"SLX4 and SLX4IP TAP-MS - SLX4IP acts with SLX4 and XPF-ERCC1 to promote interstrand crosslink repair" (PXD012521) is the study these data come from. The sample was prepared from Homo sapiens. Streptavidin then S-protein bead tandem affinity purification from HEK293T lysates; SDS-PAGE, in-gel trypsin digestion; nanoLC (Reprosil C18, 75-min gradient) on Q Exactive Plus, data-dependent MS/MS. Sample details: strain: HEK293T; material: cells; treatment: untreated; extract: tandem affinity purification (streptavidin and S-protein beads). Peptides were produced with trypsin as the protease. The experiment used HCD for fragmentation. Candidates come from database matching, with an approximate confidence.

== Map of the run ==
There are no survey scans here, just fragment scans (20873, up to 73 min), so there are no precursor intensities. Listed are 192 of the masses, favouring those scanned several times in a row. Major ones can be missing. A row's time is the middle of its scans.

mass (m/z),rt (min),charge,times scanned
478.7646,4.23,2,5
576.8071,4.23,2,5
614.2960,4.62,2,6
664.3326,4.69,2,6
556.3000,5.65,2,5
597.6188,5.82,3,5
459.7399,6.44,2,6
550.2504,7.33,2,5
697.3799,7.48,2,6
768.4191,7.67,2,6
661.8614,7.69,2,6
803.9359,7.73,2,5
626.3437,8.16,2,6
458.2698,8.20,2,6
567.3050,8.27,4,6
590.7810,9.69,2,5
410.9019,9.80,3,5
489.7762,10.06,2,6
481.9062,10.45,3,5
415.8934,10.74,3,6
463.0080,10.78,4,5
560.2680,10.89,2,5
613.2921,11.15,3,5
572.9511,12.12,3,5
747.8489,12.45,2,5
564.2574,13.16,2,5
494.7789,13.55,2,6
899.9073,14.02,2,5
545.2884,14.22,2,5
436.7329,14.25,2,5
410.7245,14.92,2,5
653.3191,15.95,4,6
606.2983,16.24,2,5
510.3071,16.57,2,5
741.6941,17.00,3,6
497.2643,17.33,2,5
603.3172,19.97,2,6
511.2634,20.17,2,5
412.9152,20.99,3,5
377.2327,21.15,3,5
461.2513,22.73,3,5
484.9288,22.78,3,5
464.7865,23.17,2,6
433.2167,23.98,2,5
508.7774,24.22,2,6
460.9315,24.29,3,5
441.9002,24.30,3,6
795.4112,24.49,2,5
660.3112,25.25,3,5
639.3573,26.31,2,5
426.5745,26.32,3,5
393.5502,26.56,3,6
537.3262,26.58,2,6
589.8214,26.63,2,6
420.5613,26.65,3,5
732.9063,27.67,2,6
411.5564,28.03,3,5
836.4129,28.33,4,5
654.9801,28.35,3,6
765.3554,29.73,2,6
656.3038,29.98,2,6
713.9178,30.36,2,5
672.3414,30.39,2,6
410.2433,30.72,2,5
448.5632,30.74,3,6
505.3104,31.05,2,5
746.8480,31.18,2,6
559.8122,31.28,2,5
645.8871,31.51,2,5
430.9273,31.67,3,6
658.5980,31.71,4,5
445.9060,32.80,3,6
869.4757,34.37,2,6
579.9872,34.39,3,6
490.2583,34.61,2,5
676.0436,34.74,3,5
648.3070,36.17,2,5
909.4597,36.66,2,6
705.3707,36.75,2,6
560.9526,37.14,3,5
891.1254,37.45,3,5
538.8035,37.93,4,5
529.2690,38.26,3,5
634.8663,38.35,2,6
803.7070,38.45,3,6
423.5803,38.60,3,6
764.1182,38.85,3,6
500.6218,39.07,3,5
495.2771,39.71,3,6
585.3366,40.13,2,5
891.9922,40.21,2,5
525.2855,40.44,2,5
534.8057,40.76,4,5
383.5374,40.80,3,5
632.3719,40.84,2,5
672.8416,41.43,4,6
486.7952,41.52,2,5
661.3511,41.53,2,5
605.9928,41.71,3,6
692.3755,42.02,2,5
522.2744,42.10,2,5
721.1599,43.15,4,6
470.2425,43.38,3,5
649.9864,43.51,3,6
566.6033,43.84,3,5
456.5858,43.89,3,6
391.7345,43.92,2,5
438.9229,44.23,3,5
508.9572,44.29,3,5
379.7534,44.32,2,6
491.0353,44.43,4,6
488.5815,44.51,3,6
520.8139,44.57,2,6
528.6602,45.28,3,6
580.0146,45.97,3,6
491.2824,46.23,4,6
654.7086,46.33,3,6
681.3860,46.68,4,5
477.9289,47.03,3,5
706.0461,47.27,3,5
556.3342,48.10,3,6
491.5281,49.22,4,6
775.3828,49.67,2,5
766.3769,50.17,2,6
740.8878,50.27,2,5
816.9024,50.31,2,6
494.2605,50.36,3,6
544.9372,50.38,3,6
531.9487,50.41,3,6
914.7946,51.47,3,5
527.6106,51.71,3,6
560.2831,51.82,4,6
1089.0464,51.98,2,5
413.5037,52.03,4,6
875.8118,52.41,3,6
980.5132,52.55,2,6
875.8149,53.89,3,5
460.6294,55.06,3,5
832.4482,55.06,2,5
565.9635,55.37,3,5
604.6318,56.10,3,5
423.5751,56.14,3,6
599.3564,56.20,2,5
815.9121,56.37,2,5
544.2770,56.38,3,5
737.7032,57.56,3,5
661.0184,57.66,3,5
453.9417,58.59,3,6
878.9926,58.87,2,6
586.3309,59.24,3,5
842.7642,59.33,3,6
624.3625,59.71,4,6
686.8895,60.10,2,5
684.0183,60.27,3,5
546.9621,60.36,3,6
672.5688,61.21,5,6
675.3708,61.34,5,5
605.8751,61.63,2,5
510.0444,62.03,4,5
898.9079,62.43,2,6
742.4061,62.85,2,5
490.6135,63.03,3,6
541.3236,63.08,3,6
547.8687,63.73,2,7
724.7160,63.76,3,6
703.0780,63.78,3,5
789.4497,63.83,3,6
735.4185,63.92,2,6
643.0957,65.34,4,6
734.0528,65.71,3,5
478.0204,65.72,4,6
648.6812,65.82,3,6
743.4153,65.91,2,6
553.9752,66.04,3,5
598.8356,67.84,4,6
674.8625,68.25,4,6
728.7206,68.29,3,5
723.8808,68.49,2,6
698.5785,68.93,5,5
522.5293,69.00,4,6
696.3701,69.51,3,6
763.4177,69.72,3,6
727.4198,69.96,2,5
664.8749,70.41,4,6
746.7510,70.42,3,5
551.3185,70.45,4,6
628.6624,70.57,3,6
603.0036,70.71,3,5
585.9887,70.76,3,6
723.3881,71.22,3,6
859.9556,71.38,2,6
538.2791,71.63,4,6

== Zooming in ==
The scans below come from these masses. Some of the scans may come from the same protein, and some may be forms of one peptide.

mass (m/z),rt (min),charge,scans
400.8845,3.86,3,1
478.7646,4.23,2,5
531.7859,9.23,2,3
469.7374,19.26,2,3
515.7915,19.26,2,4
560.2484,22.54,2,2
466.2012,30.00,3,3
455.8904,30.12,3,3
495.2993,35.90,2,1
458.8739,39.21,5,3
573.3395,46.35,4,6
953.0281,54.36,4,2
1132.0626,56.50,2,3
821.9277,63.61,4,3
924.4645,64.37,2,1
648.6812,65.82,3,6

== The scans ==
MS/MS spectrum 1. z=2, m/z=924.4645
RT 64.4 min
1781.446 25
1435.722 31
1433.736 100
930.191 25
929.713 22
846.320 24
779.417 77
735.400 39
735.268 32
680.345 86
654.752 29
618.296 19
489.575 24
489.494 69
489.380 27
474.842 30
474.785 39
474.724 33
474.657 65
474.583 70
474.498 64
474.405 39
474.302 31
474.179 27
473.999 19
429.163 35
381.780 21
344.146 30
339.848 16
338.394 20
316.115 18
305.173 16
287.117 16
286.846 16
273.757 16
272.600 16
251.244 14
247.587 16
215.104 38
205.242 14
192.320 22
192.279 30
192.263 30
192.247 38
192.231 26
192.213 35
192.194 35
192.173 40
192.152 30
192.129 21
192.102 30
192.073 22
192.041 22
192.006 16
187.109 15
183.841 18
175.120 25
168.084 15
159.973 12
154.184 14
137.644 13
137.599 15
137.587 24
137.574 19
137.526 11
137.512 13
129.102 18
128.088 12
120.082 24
Fragment annotation: y1 (175.12), y6 (680.35), y7 (779.42), y13 (1433.74), b2 (215.10), b3 (344.15), a2 (187.11)
Best candidate: VDEAPSEDLLVAM(diox)ALSR (confidence 40%)

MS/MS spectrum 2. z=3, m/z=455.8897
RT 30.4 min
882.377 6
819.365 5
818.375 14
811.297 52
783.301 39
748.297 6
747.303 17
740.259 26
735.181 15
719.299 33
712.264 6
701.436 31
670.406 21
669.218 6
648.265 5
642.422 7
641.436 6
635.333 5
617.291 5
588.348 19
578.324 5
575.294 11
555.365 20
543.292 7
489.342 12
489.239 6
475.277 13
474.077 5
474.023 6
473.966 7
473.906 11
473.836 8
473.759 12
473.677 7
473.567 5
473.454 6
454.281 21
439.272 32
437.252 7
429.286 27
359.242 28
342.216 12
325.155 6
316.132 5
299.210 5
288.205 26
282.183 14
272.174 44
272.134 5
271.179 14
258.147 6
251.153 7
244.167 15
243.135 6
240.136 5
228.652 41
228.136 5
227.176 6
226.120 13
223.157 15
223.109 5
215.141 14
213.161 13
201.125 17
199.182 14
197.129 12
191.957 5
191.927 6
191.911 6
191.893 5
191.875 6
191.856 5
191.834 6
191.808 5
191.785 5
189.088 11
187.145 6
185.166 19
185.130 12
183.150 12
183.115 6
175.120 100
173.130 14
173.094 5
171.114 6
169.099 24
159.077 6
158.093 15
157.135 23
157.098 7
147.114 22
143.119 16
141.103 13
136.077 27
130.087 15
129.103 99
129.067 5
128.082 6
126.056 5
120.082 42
Fragment annotation: y1 (175.12), y2 (288.21), y3 (359.24), y4^2+ (228.65), y5 (555.37), y11^2+ (575.29), b6 (669.22), b7 (740.26), b8 (811.30), y1-NH3 (158.09), y2-NH3 (271.18), y3-NH3 (342.22), y4-NH3 (439.27), a2 (189.09), a7 (712.26), a8 (783.30), int(PAL) (282.18)
Best candidate: SEMEP(ox)GAAVPALR with a sodium ion in place of a proton (+21.982 Da) (unlocalised) (confidence 55%); alternatively SEM(ox)EPGAAVPALR with a sodium ion in place of a proton (+21.982 Da) (unlocalised) (confidence 35%)
The doubt is over which residue is modified.

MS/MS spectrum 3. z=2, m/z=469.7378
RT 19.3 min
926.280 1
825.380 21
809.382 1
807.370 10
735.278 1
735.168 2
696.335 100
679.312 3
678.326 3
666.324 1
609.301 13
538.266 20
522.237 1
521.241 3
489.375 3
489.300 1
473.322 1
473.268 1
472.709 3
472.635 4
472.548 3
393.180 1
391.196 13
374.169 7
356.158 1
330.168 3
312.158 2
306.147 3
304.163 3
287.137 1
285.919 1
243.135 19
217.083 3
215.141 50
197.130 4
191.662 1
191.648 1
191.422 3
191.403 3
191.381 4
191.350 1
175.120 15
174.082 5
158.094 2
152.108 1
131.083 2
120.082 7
Fragment annotation: y1 (175.12), y2 (304.16), y3 (391.20), y4 (538.27), y5 (609.30), y6 (696.34), y7 (825.38), b2 (243.14), b3 (330.17), y1-NH3 (158.09), y2-NH3 (287.14), y3-NH3 (374.17), y4-NH3 (521.24), y6-H2O (678.33), y6-NH3 (679.31), y7-H2O (807.37), b3-H2O (312.16), a2 (215.14), int(ES) (217.08), int(SAF) (306.15), int(SAFS) (393.18), imm(F) (120.08)
Best candidate: LESAFSER (confidence 99%)

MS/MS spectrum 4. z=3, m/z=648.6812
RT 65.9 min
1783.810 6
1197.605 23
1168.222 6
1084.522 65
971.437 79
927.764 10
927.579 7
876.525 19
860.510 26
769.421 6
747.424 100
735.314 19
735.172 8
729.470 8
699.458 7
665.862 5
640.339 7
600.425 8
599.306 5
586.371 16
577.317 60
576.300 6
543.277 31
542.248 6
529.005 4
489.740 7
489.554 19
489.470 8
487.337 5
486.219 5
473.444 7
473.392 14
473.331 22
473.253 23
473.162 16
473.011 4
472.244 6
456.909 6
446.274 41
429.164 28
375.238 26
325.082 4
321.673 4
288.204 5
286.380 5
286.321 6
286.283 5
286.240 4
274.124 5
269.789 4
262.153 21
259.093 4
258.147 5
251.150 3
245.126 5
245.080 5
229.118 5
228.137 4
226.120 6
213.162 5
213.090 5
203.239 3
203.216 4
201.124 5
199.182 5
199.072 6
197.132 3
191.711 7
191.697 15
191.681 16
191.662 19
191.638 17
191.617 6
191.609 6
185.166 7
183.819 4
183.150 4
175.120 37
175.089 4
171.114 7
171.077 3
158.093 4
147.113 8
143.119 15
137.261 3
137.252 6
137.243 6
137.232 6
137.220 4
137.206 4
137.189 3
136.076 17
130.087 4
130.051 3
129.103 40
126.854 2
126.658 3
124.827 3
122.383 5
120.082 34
Fragment annotation: y1 (175.12), y2 (262.15), y3 (375.24), y4 (446.27), y5 (577.32), y7 (747.42), y8 (860.51), b4 (472.24), b5 (543.28), b6 (640.34), b9 (971.44), b9^2+ (486.22), b10 (1084.52), b11 (1197.61), b11^2+ (599.31), y1-NH3 (158.09), y2-NH3 (245.13), int(VA-CO) (143.12), int(VA) (171.11), int(LV-CO) (185.17), int(LS) (201.12), int(LV) (213.16), int(DL) (229.12), int(DE) (245.08), int(AMA) (274.12), int(PSED) (429.16), int(PSEDL) (542.25)
Best candidate: KVDEAPSEDLLVAMALSR (confidence 99%)

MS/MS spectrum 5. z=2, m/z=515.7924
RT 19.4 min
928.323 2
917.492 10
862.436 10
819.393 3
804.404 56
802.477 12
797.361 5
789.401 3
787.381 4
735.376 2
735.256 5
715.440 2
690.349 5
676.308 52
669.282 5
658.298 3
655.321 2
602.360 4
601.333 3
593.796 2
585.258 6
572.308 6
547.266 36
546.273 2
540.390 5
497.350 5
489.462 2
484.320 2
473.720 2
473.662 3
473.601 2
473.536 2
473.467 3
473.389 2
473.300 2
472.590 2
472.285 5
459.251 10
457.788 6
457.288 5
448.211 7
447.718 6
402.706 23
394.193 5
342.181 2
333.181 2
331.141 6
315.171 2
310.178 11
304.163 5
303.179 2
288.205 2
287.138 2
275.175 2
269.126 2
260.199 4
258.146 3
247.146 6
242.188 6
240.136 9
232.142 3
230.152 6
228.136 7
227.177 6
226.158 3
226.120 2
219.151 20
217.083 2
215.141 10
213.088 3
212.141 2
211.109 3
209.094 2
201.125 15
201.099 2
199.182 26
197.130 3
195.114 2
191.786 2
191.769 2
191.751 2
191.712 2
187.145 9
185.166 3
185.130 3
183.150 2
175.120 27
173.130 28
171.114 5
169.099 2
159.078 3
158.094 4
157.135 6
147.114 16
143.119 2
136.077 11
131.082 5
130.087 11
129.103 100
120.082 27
Fragment annotation: y1 (175.12), y2 (304.16), y4 (547.27), y5 (676.31), y6 (804.40), y6^2+ (402.71), y7 (917.49), y7^2+ (459.25), b2 (227.18), b4 (484.32), y1-NH3 (158.09), y2-NH3 (287.14), y5-H2O (658.30), y6-NH3 (787.38), y6-NH3^2+ (394.19), a2 (199.18)
Best candidate: ILKEGWER (confidence 99%)

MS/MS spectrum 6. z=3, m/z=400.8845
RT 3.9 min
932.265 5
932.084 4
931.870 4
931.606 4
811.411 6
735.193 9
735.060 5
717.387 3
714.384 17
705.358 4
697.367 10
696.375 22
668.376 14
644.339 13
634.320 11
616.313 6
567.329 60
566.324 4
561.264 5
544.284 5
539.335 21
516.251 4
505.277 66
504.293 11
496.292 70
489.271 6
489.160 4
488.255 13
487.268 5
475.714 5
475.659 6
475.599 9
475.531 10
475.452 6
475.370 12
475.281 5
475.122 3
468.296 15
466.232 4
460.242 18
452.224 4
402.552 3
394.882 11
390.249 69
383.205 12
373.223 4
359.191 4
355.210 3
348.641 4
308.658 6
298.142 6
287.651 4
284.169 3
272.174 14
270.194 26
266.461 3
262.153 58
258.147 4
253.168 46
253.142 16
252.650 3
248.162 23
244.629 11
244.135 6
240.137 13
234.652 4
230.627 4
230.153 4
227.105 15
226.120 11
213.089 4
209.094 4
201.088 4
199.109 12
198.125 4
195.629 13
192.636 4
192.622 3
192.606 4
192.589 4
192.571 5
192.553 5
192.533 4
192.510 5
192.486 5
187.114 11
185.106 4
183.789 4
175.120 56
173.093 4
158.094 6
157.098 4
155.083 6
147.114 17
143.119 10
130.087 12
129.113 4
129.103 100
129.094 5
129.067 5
Fragment annotation: y1 (175.12), y2 (262.15), y3 (390.25), y3^2+ (195.63), y4 (505.28), y4^2+ (253.14), y5 (634.32), y6 (705.36), y8^2+ (466.23), y9^2+ (544.28), b2 (270.19), b4 (496.29), b5 (567.33), b5^2+ (284.17), b6 (696.38), y1-NH3 (158.09), y3-NH3 (373.22), y3-NH3^2+ (187.11), y4-H2O (487.27), y4-NH3 (488.26), y4-H2O^2+ (244.14), y4-NH3^2+ (244.63), y5-H2O (616.31), y5-H2O^2+ (308.66), b2-NH3 (253.17), b4-NH3^2+ (240.14), a4 (468.30), a5 (539.34), a6 (668.38), p-H2O^3+ (394.88), int(EA-CO) (173.09), int(PE-CO) (199.11), int(EA) (201.09), int(PE-H2O) (209.09), int(PE) (227.11), int(PEA) (298.14), int(RPE) (383.21), imm(R) (129.11)
Best candidate: IRPEAEN(deam)KSR (confidence 99%)

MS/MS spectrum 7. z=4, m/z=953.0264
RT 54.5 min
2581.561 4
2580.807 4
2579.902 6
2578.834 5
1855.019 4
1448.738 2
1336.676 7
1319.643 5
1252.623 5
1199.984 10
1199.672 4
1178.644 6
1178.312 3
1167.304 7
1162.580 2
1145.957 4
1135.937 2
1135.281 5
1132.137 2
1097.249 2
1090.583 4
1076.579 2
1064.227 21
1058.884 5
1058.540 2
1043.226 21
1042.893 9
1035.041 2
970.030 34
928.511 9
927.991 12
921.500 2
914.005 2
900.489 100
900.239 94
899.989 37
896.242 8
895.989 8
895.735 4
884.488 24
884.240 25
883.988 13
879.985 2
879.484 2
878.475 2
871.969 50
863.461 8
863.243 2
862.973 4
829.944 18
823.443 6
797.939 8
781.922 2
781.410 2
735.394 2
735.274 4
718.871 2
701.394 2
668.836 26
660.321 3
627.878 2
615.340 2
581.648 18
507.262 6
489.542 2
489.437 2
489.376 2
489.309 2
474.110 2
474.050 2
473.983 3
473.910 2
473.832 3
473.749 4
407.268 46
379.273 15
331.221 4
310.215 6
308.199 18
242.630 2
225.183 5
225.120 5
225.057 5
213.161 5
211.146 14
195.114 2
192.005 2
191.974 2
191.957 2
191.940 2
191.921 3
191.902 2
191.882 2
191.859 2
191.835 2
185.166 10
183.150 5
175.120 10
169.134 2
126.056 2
Fragment annotation: y1 (175.12), y2 (331.22), y8^2+ (507.26), y11 (1336.68), y11^2+ (668.84), y14^2+ (823.44), y15^2+ (871.97), y15^3+ (581.65), y16^2+ (921.50), y17^2+ (970.03), y28^3+ (1064.23), y29^3+ (1097.25), y31^3+ (1167.30), y32^4+ (899.99), b2 (213.16), b3 (310.22), b4 (407.27), y11-NH3 (1319.64), y11-NH3^2+ (660.32), y15-NH3^2+ (863.46), a2 (185.17), a4 (379.27), int(PPL) (308.20), y32^4+ iso1 (900.24), y32^4+ iso2 (900.49)
Best candidate: LVPPLVPQRPAQGLM(ox)QEPVPPLVPPEHSELSERR (confidence 90%)

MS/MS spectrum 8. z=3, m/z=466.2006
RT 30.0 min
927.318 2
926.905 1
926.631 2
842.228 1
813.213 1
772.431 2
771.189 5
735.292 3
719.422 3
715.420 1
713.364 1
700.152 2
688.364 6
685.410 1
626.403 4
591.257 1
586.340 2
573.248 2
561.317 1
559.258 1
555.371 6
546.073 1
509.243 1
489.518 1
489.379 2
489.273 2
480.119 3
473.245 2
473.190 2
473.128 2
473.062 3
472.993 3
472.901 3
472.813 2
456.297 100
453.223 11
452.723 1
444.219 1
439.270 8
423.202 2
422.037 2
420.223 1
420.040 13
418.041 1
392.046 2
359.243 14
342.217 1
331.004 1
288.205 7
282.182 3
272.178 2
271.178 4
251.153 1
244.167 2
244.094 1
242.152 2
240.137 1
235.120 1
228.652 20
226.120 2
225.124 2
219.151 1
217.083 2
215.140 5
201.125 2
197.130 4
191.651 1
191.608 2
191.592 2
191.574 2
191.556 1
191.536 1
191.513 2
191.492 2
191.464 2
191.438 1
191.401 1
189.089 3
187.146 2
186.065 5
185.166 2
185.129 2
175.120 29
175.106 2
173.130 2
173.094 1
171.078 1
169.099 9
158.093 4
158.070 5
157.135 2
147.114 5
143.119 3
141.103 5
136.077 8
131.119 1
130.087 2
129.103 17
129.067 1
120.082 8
Fragment annotation: y1 (175.12), y2 (288.21), y3 (359.24), y4 (456.30), y4^2+ (228.65), y5 (555.37), y6 (626.40), b2 (217.08), b4 (546.07), b6 (700.15), b7 (771.19), b8 (842.23), y1-NH3 (158.09), y2-NH3 (271.18), y3-NH3 (342.22), y4-NH3 (439.27), a2 (189.09), int(GA) (129.07), int(PA-CO) (141.10), int(AL-CO) (157.14), int(PA) (169.10), int(AL) (185.13), int(VP) (197.13), int(PGA) (226.12), int(AAV) (242.15), int(PAL) (282.18)
Best candidate: SEM(ox)EPGAAVPALR with an iron(III) ion in place of three protons (+52.911 Da) (unlocalised) (confidence 65%); alternatively SEMEP(ox)GAAVPALR plus an iron(III) ion in place of three protons (+52.911 Da), site not determined (confidence 25%)
The doubt is over which residue is modified.

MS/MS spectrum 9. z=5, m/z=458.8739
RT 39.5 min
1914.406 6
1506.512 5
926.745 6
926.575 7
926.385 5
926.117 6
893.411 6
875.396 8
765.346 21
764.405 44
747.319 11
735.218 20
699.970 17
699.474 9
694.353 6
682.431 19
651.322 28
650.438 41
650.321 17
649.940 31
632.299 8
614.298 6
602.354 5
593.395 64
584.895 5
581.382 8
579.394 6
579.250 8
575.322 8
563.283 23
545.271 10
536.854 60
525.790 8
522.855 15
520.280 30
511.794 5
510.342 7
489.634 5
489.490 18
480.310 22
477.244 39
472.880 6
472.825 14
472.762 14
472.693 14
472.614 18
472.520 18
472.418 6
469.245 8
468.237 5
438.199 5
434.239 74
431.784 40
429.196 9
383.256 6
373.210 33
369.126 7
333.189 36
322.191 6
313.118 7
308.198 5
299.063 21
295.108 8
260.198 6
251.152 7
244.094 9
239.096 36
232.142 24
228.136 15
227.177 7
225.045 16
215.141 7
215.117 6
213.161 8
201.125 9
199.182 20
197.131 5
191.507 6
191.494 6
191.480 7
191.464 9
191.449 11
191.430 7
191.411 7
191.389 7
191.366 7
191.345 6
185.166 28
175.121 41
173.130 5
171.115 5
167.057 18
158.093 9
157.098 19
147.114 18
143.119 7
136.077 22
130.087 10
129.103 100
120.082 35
Fragment annotation: y1 (175.12), y2 (232.14), y3 (333.19), y4 (434.24), y5 (563.28), y6 (650.32), y7 (765.35), y8 (893.41), b2^2+ (129.10), b7^2+ (383.26), b8^2+ (431.78), b9^2+ (480.31), b10^2+ (536.85), b11^2+ (593.40), b12^2+ (649.94), b13^2+ (699.47), y1-NH3 (158.09), y2-NH3 (215.12), y5-H2O (545.27), y6-H2O (632.30), y8-H2O (875.40), y8-H2O^2+ (438.20), int(PPL) (308.20), int(PPVSPP) (575.32), b12^2+ iso1 (650.44)
Best candidate: KKKPPVSPPLLLVQDSETTGR (confidence 99%)

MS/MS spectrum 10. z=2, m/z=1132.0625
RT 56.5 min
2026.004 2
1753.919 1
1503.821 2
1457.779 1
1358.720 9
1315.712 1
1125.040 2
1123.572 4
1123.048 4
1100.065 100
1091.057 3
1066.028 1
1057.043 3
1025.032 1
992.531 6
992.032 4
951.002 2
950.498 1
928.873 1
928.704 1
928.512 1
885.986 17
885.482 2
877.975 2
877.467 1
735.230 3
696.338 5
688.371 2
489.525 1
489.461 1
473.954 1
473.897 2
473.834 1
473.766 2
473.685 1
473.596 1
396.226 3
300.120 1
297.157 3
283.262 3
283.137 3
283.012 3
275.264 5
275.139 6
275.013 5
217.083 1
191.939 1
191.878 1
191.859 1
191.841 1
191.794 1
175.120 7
Fragment annotation: y1 (175.12), y6 (696.34), y12^2+ (688.37), y17^2+ (885.99), y18^2+ (950.50), b2 (217.08), y12-NH3 (1358.72), y13-NH3 (1457.78), y17-NH3 (1753.92), y17-NH3^2+ (877.47), b3-CH4SO (300.12), p-CH4SO^2+ (1100.07), p-H2O^2+ (1123.05), int(PGAA) (297.16), int(PGAAV) (396.23), y17-NH3^2+ iso1 (877.98), y18^2+ iso1 (951.00)
Best candidate: SEM(ox)EPGAAVPALRLESAFSER (confidence 90%)

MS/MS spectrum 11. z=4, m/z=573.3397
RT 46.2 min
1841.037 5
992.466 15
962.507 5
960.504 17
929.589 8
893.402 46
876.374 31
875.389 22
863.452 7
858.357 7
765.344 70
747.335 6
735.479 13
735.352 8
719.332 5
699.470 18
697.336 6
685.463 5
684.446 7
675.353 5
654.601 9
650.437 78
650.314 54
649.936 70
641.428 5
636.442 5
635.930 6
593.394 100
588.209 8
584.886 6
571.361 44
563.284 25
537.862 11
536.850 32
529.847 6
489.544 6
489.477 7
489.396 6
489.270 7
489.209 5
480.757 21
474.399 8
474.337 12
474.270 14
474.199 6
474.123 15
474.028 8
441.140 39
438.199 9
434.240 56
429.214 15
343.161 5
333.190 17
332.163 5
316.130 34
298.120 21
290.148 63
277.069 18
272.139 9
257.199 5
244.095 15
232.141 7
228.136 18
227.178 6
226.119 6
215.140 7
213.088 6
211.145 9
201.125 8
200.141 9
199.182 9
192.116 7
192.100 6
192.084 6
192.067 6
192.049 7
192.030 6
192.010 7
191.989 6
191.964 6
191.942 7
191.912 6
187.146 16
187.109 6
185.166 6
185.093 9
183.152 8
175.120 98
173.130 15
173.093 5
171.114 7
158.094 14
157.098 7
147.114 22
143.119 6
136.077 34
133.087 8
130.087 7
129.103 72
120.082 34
The same neutral mass as scan 9, in a different charge state, but 7 min later. Recurring here: that scan's y1, y2, y3, y4, y5, y6, y7 and y8.
Fragment annotation: y1 (175.12), y2 (232.14), y3 (333.19), y4 (434.24), y5 (563.28), y6 (650.31), y7 (765.34), y8 (893.40), y9 (992.47), b2 (257.20), b2^2+ (129.10), b10^2+ (536.85), b11^2+ (593.39), b12^2+ (649.94), b13^2+ (699.47), y1-NH3 (158.09), y7-H2O (747.34), y8-H2O (875.39), y8-NH3 (876.37), y8-H2O^2+ (438.20), b11-NH3^2+ (584.89), b12-NH3^2+ (641.43), int(SP-CO) (157.10), int(PL-CO) (183.15), int(SP) (185.09), int(VS) (187.11), int(LL-CO) (199.18), int(VQ-CO) (200.14), int(PL) (211.15), int(LL) (227.18), int(VQ) (228.14), int(QD) (244.10), int(VQD) (343.16), b12^2+ iso1 (650.44)
Best candidate: KKKPPVSPPLLLVQDSETTGR (confidence 99%)

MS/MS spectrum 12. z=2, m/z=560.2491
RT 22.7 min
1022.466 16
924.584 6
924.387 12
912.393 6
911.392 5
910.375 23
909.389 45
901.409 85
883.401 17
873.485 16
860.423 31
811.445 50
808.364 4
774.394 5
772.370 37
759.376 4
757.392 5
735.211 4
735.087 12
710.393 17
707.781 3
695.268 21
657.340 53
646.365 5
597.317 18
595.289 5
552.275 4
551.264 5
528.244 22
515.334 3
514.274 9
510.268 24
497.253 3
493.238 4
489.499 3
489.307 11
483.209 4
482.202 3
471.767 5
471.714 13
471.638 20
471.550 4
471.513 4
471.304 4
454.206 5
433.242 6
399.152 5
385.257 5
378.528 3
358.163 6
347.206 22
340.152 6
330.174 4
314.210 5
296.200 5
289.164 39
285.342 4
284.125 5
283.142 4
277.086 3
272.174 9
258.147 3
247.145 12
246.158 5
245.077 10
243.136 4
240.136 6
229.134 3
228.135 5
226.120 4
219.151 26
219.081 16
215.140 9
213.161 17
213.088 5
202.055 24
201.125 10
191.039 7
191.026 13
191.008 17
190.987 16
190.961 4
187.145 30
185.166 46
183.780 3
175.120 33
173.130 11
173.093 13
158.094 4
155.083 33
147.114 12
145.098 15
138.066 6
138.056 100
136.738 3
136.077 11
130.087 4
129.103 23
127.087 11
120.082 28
Fragment annotation: y1 (175.12), y2 (246.16), y3 (347.21), y4 (510.27), y5 (657.34), y6 (772.37), y7 (901.41), b2 (219.08), y1-NH3 (158.09), y2-NH3 (229.13), y3-NH3 (330.17), y4-NH3 (493.24), y7-H2O (883.40), b2-CH4SO (155.08), b3-CH4SO (284.13), b4-CH4SO (399.15), p-CH4SO^2+ (528.24), imm(F) (120.08), imm(Y) (136.08)
Best candidate: AM(ox)EDFYTAR (confidence 99%)

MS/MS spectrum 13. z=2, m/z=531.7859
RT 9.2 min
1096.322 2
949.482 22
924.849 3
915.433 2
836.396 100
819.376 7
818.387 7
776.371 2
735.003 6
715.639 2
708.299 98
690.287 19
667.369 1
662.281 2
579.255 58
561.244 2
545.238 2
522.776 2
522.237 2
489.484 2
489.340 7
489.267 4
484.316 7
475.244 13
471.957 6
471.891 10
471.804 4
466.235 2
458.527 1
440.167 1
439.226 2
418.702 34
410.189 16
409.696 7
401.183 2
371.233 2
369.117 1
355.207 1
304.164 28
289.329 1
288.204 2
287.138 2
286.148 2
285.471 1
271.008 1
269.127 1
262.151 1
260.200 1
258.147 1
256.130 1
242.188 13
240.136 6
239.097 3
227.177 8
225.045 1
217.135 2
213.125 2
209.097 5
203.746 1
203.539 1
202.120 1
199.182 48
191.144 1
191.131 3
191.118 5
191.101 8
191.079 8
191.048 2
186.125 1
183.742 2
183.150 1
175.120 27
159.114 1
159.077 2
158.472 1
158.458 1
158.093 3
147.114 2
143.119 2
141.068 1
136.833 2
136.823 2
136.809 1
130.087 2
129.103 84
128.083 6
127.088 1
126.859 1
Compared with scan 5, the neutral mass is about 31.99 Da heavier. The peaks in common include scan 5's b2, b4, y1 and y2. Moved by the same mass, divided by the ion's charge: that scan's y4 to 579.26, y5 to 708.30, y6 to 836.40, y6^2+ to 418.70, y7 to 949.48.
Fragment annotation: y1 (175.12), y2 (304.16), y3 (522.24), y4 (579.26), y5 (708.30), y6 (836.40), y6^2+ (418.70), y7 (949.48), y7^2+ (475.24), b2 (227.18), b4 (484.32), y1-NH3 (158.09), y2-NH3 (287.14), y4-H2O (561.24), y5-H2O (690.29), y6-H2O (818.39), y6-NH3 (819.38), y6-H2O^2+ (409.70), y6-NH3^2+ (410.19), y7-H2O^2+ (466.24), a2 (199.18), p-H2O^2+ (522.78), int(KE-H2O) (240.14), int(LK) (242.19), int(KE) (258.15), int(LKE) (371.23)
Best candidate: ILKEGW(diox)ER (confidence 90%)

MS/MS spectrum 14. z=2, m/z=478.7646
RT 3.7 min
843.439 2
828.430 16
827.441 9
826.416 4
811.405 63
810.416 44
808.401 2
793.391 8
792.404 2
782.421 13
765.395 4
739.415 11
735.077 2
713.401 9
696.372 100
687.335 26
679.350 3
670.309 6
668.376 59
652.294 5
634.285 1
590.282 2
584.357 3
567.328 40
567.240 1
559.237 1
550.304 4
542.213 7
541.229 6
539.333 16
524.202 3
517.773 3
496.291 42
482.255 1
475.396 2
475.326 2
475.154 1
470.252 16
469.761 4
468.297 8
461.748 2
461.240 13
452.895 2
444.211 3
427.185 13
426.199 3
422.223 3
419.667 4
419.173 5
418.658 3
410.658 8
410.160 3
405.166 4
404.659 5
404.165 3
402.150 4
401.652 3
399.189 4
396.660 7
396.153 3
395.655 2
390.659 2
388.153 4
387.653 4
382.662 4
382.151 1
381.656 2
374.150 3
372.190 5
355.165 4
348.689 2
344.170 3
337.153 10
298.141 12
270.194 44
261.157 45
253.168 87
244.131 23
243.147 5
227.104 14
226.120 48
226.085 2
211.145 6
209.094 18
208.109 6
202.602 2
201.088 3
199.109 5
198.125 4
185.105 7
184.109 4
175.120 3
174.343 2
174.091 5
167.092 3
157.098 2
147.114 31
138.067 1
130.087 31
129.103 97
Against scan 6, the neutral mass is about 244.12 Da lighter. Recurring here: scan 6's b2, b4, b5 and b6. Moved by the same mass, divided by the ion's charge: scan 6's y4 to 261.16 (y2 here), y6 to 461.24 (y4 here), y8^2+ to 344.17 (y6^2+ here), y9^2+ to 422.22 (y7^2+ here).
Fragment annotation: y1 (147.11), y2 (261.16), y4 (461.24), y5 (590.28), y6 (687.34), y6^2+ (344.17), y7 (843.44), y7^2+ (422.22), b2 (270.19), b4 (496.29), b5 (567.33), b6 (696.37), b6^2+ (348.69), b7 (810.42), y1-H2O (129.10), y1-NH3 (130.09), y2-H2O (243.15), y2-NH3 (244.13), y3-H2O (372.19), y4-NH3 (444.21), y6-NH3 (670.31), y7-NH3 (826.42), b2-NH3 (253.17), b5-NH3 (550.30), b6-NH3 (679.35), b7-H2O (792.40), b7-NH3 (793.39), a4 (468.30), a5 (539.33), a6 (668.38), a7 (782.42), p-H2O^2+ (469.76), p-NH3^2+ (470.25), int(PE-CO) (199.11), int(EA) (201.09), int(PE-H2O) (209.09), int(PE) (227.10), int(PEA) (298.14), int(PEAE) (427.19), int(PEAEN) (541.23)
Best candidate: IRPEAENK (confidence 99%)

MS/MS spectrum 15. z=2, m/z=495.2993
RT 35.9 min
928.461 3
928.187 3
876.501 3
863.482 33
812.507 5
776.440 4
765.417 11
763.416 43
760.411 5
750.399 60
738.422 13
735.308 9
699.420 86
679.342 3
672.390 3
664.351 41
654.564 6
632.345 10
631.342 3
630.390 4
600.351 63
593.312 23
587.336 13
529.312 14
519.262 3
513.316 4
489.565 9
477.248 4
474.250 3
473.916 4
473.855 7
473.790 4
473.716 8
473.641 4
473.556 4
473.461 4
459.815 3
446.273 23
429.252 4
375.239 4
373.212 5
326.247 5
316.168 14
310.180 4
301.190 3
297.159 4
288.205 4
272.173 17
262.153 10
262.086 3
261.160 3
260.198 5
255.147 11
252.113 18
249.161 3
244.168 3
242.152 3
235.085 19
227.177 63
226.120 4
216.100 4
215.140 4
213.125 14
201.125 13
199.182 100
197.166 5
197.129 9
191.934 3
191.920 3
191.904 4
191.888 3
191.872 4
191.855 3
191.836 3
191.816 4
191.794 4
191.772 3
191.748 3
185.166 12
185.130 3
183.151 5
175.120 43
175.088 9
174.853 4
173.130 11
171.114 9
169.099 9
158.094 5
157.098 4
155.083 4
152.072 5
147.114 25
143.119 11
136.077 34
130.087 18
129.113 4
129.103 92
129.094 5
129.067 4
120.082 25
Against scan 4, this peptide measures about 954.44 Da lighter. The peaks in common include scan 4's y1, y2, y3 and y4.
Fragment annotation: y1 (175.12), y2 (262.15), y3 (375.24), y4 (446.27), y5 (593.31), y5^2+ (297.16), y6 (664.35), y7 (763.42), y8 (876.50), b2 (227.18), b3 (326.25), y1-NH3 (158.09), y4-NH3 (429.25), y5-CH4SO (529.31), y6-CH4SO (600.35), y7-CH4SO (699.42), y7-H2O^2+ (373.21), y8-CH4SO (812.51), a2 (199.18), imm(R) (129.11)
Best candidate: LLVAM(ox)ALSR (confidence 99%)

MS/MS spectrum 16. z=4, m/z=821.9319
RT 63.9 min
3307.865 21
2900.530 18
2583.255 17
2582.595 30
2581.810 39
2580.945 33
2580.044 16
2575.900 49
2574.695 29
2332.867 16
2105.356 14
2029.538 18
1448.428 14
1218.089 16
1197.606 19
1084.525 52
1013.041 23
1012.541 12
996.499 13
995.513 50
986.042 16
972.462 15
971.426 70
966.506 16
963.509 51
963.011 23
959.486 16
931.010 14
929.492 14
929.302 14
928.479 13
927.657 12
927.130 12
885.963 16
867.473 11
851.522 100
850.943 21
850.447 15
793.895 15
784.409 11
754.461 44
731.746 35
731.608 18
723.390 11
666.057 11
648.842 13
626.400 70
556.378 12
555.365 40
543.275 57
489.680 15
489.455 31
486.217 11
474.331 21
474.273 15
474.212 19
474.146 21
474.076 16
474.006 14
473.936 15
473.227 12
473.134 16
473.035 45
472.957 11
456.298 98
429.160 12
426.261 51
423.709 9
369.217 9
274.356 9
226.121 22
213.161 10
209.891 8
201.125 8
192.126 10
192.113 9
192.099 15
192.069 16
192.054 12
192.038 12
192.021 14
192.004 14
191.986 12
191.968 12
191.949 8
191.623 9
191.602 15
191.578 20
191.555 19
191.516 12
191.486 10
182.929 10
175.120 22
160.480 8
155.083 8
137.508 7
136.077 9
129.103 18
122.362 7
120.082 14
Against scan 4, this peptide measures about 1340.68 Da heavier. Recurring here: scan 4's b5, b9, b9^2+, b10, b11 and y1.
Fragment annotation: y1 (175.12), y4 (456.30), y5 (555.37), y6 (626.40), y8 (754.46), y9 (851.52), y9^2+ (426.26), y15^2+ (793.90), y16^2+ (850.45), y17^2+ (885.96), y18^2+ (959.49), b5 (543.28), b9 (971.43), b9^2+ (486.22), b10 (1084.53), b11 (1197.61), b12^2+ (648.84), y8-NH3^2+ (369.22), int(PGA) (226.12), y16^2+ iso1 (850.94)
Best candidate: KVDEAPSEDLLVAM(ox)ALSRSEM(ox)EPGAAVPALR (confidence 90%)

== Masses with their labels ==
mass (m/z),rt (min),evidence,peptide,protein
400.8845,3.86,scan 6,IRPEAEN(deam)KSR,SLX4
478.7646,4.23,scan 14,IRPEAENK,SLX4
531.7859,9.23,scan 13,ILKEGW(diox)ER,SLX4
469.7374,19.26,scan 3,LESAFSER,SLX4
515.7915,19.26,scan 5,ILKEGWER,SLX4
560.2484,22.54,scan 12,AM(ox)EDFYTAR,SLX4
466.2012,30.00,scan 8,"SEM(ox)EPGAAVPALR plus an iron(III) ion in place of three protons (+52.911 Da), site not determined (site uncertain)",SLX4
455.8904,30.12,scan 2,SEMEP(ox)GAAVPALR with a sodium ion in place of a proton (+21.982 Da); the site is not settled (site uncertain),SLX4
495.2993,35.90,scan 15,LLVAM(ox)ALSR,SLX4
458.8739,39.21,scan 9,KKKPPVSPPLLLVQDSETTGR,SLX4
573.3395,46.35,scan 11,KKKPPVSPPLLLVQDSETTGR,SLX4
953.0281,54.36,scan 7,LVPPLVPQRPAQGLM(ox)QEPVPPLVPPEHSELSERR,SLX4
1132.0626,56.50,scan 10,SEM(ox)EPGAAVPALRLESAFSER,SLX4
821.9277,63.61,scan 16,KVDEAPSEDLLVAM(ox)ALSRSEM(ox)EPGAAVPALR,SLX4
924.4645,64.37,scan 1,VDEAPSEDLLVAM(diox)ALSR (only a guess),"SLX4, if the peptide is right"
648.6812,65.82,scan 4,KVDEAPSEDLLVAMALSR,SLX4

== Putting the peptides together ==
- Scans 2, 3, 4, 5, 6, 7, 8, 9, 10, 11, 12, 13, 14, 15 and 16: 12 peptides of Structure-specific endonuclease subunit SLX4 (SLX4, Q8IY92). These scans cover residues 412-481, 508-515 and 541-583 of its 1834 residues. Scan 1 may belong here too.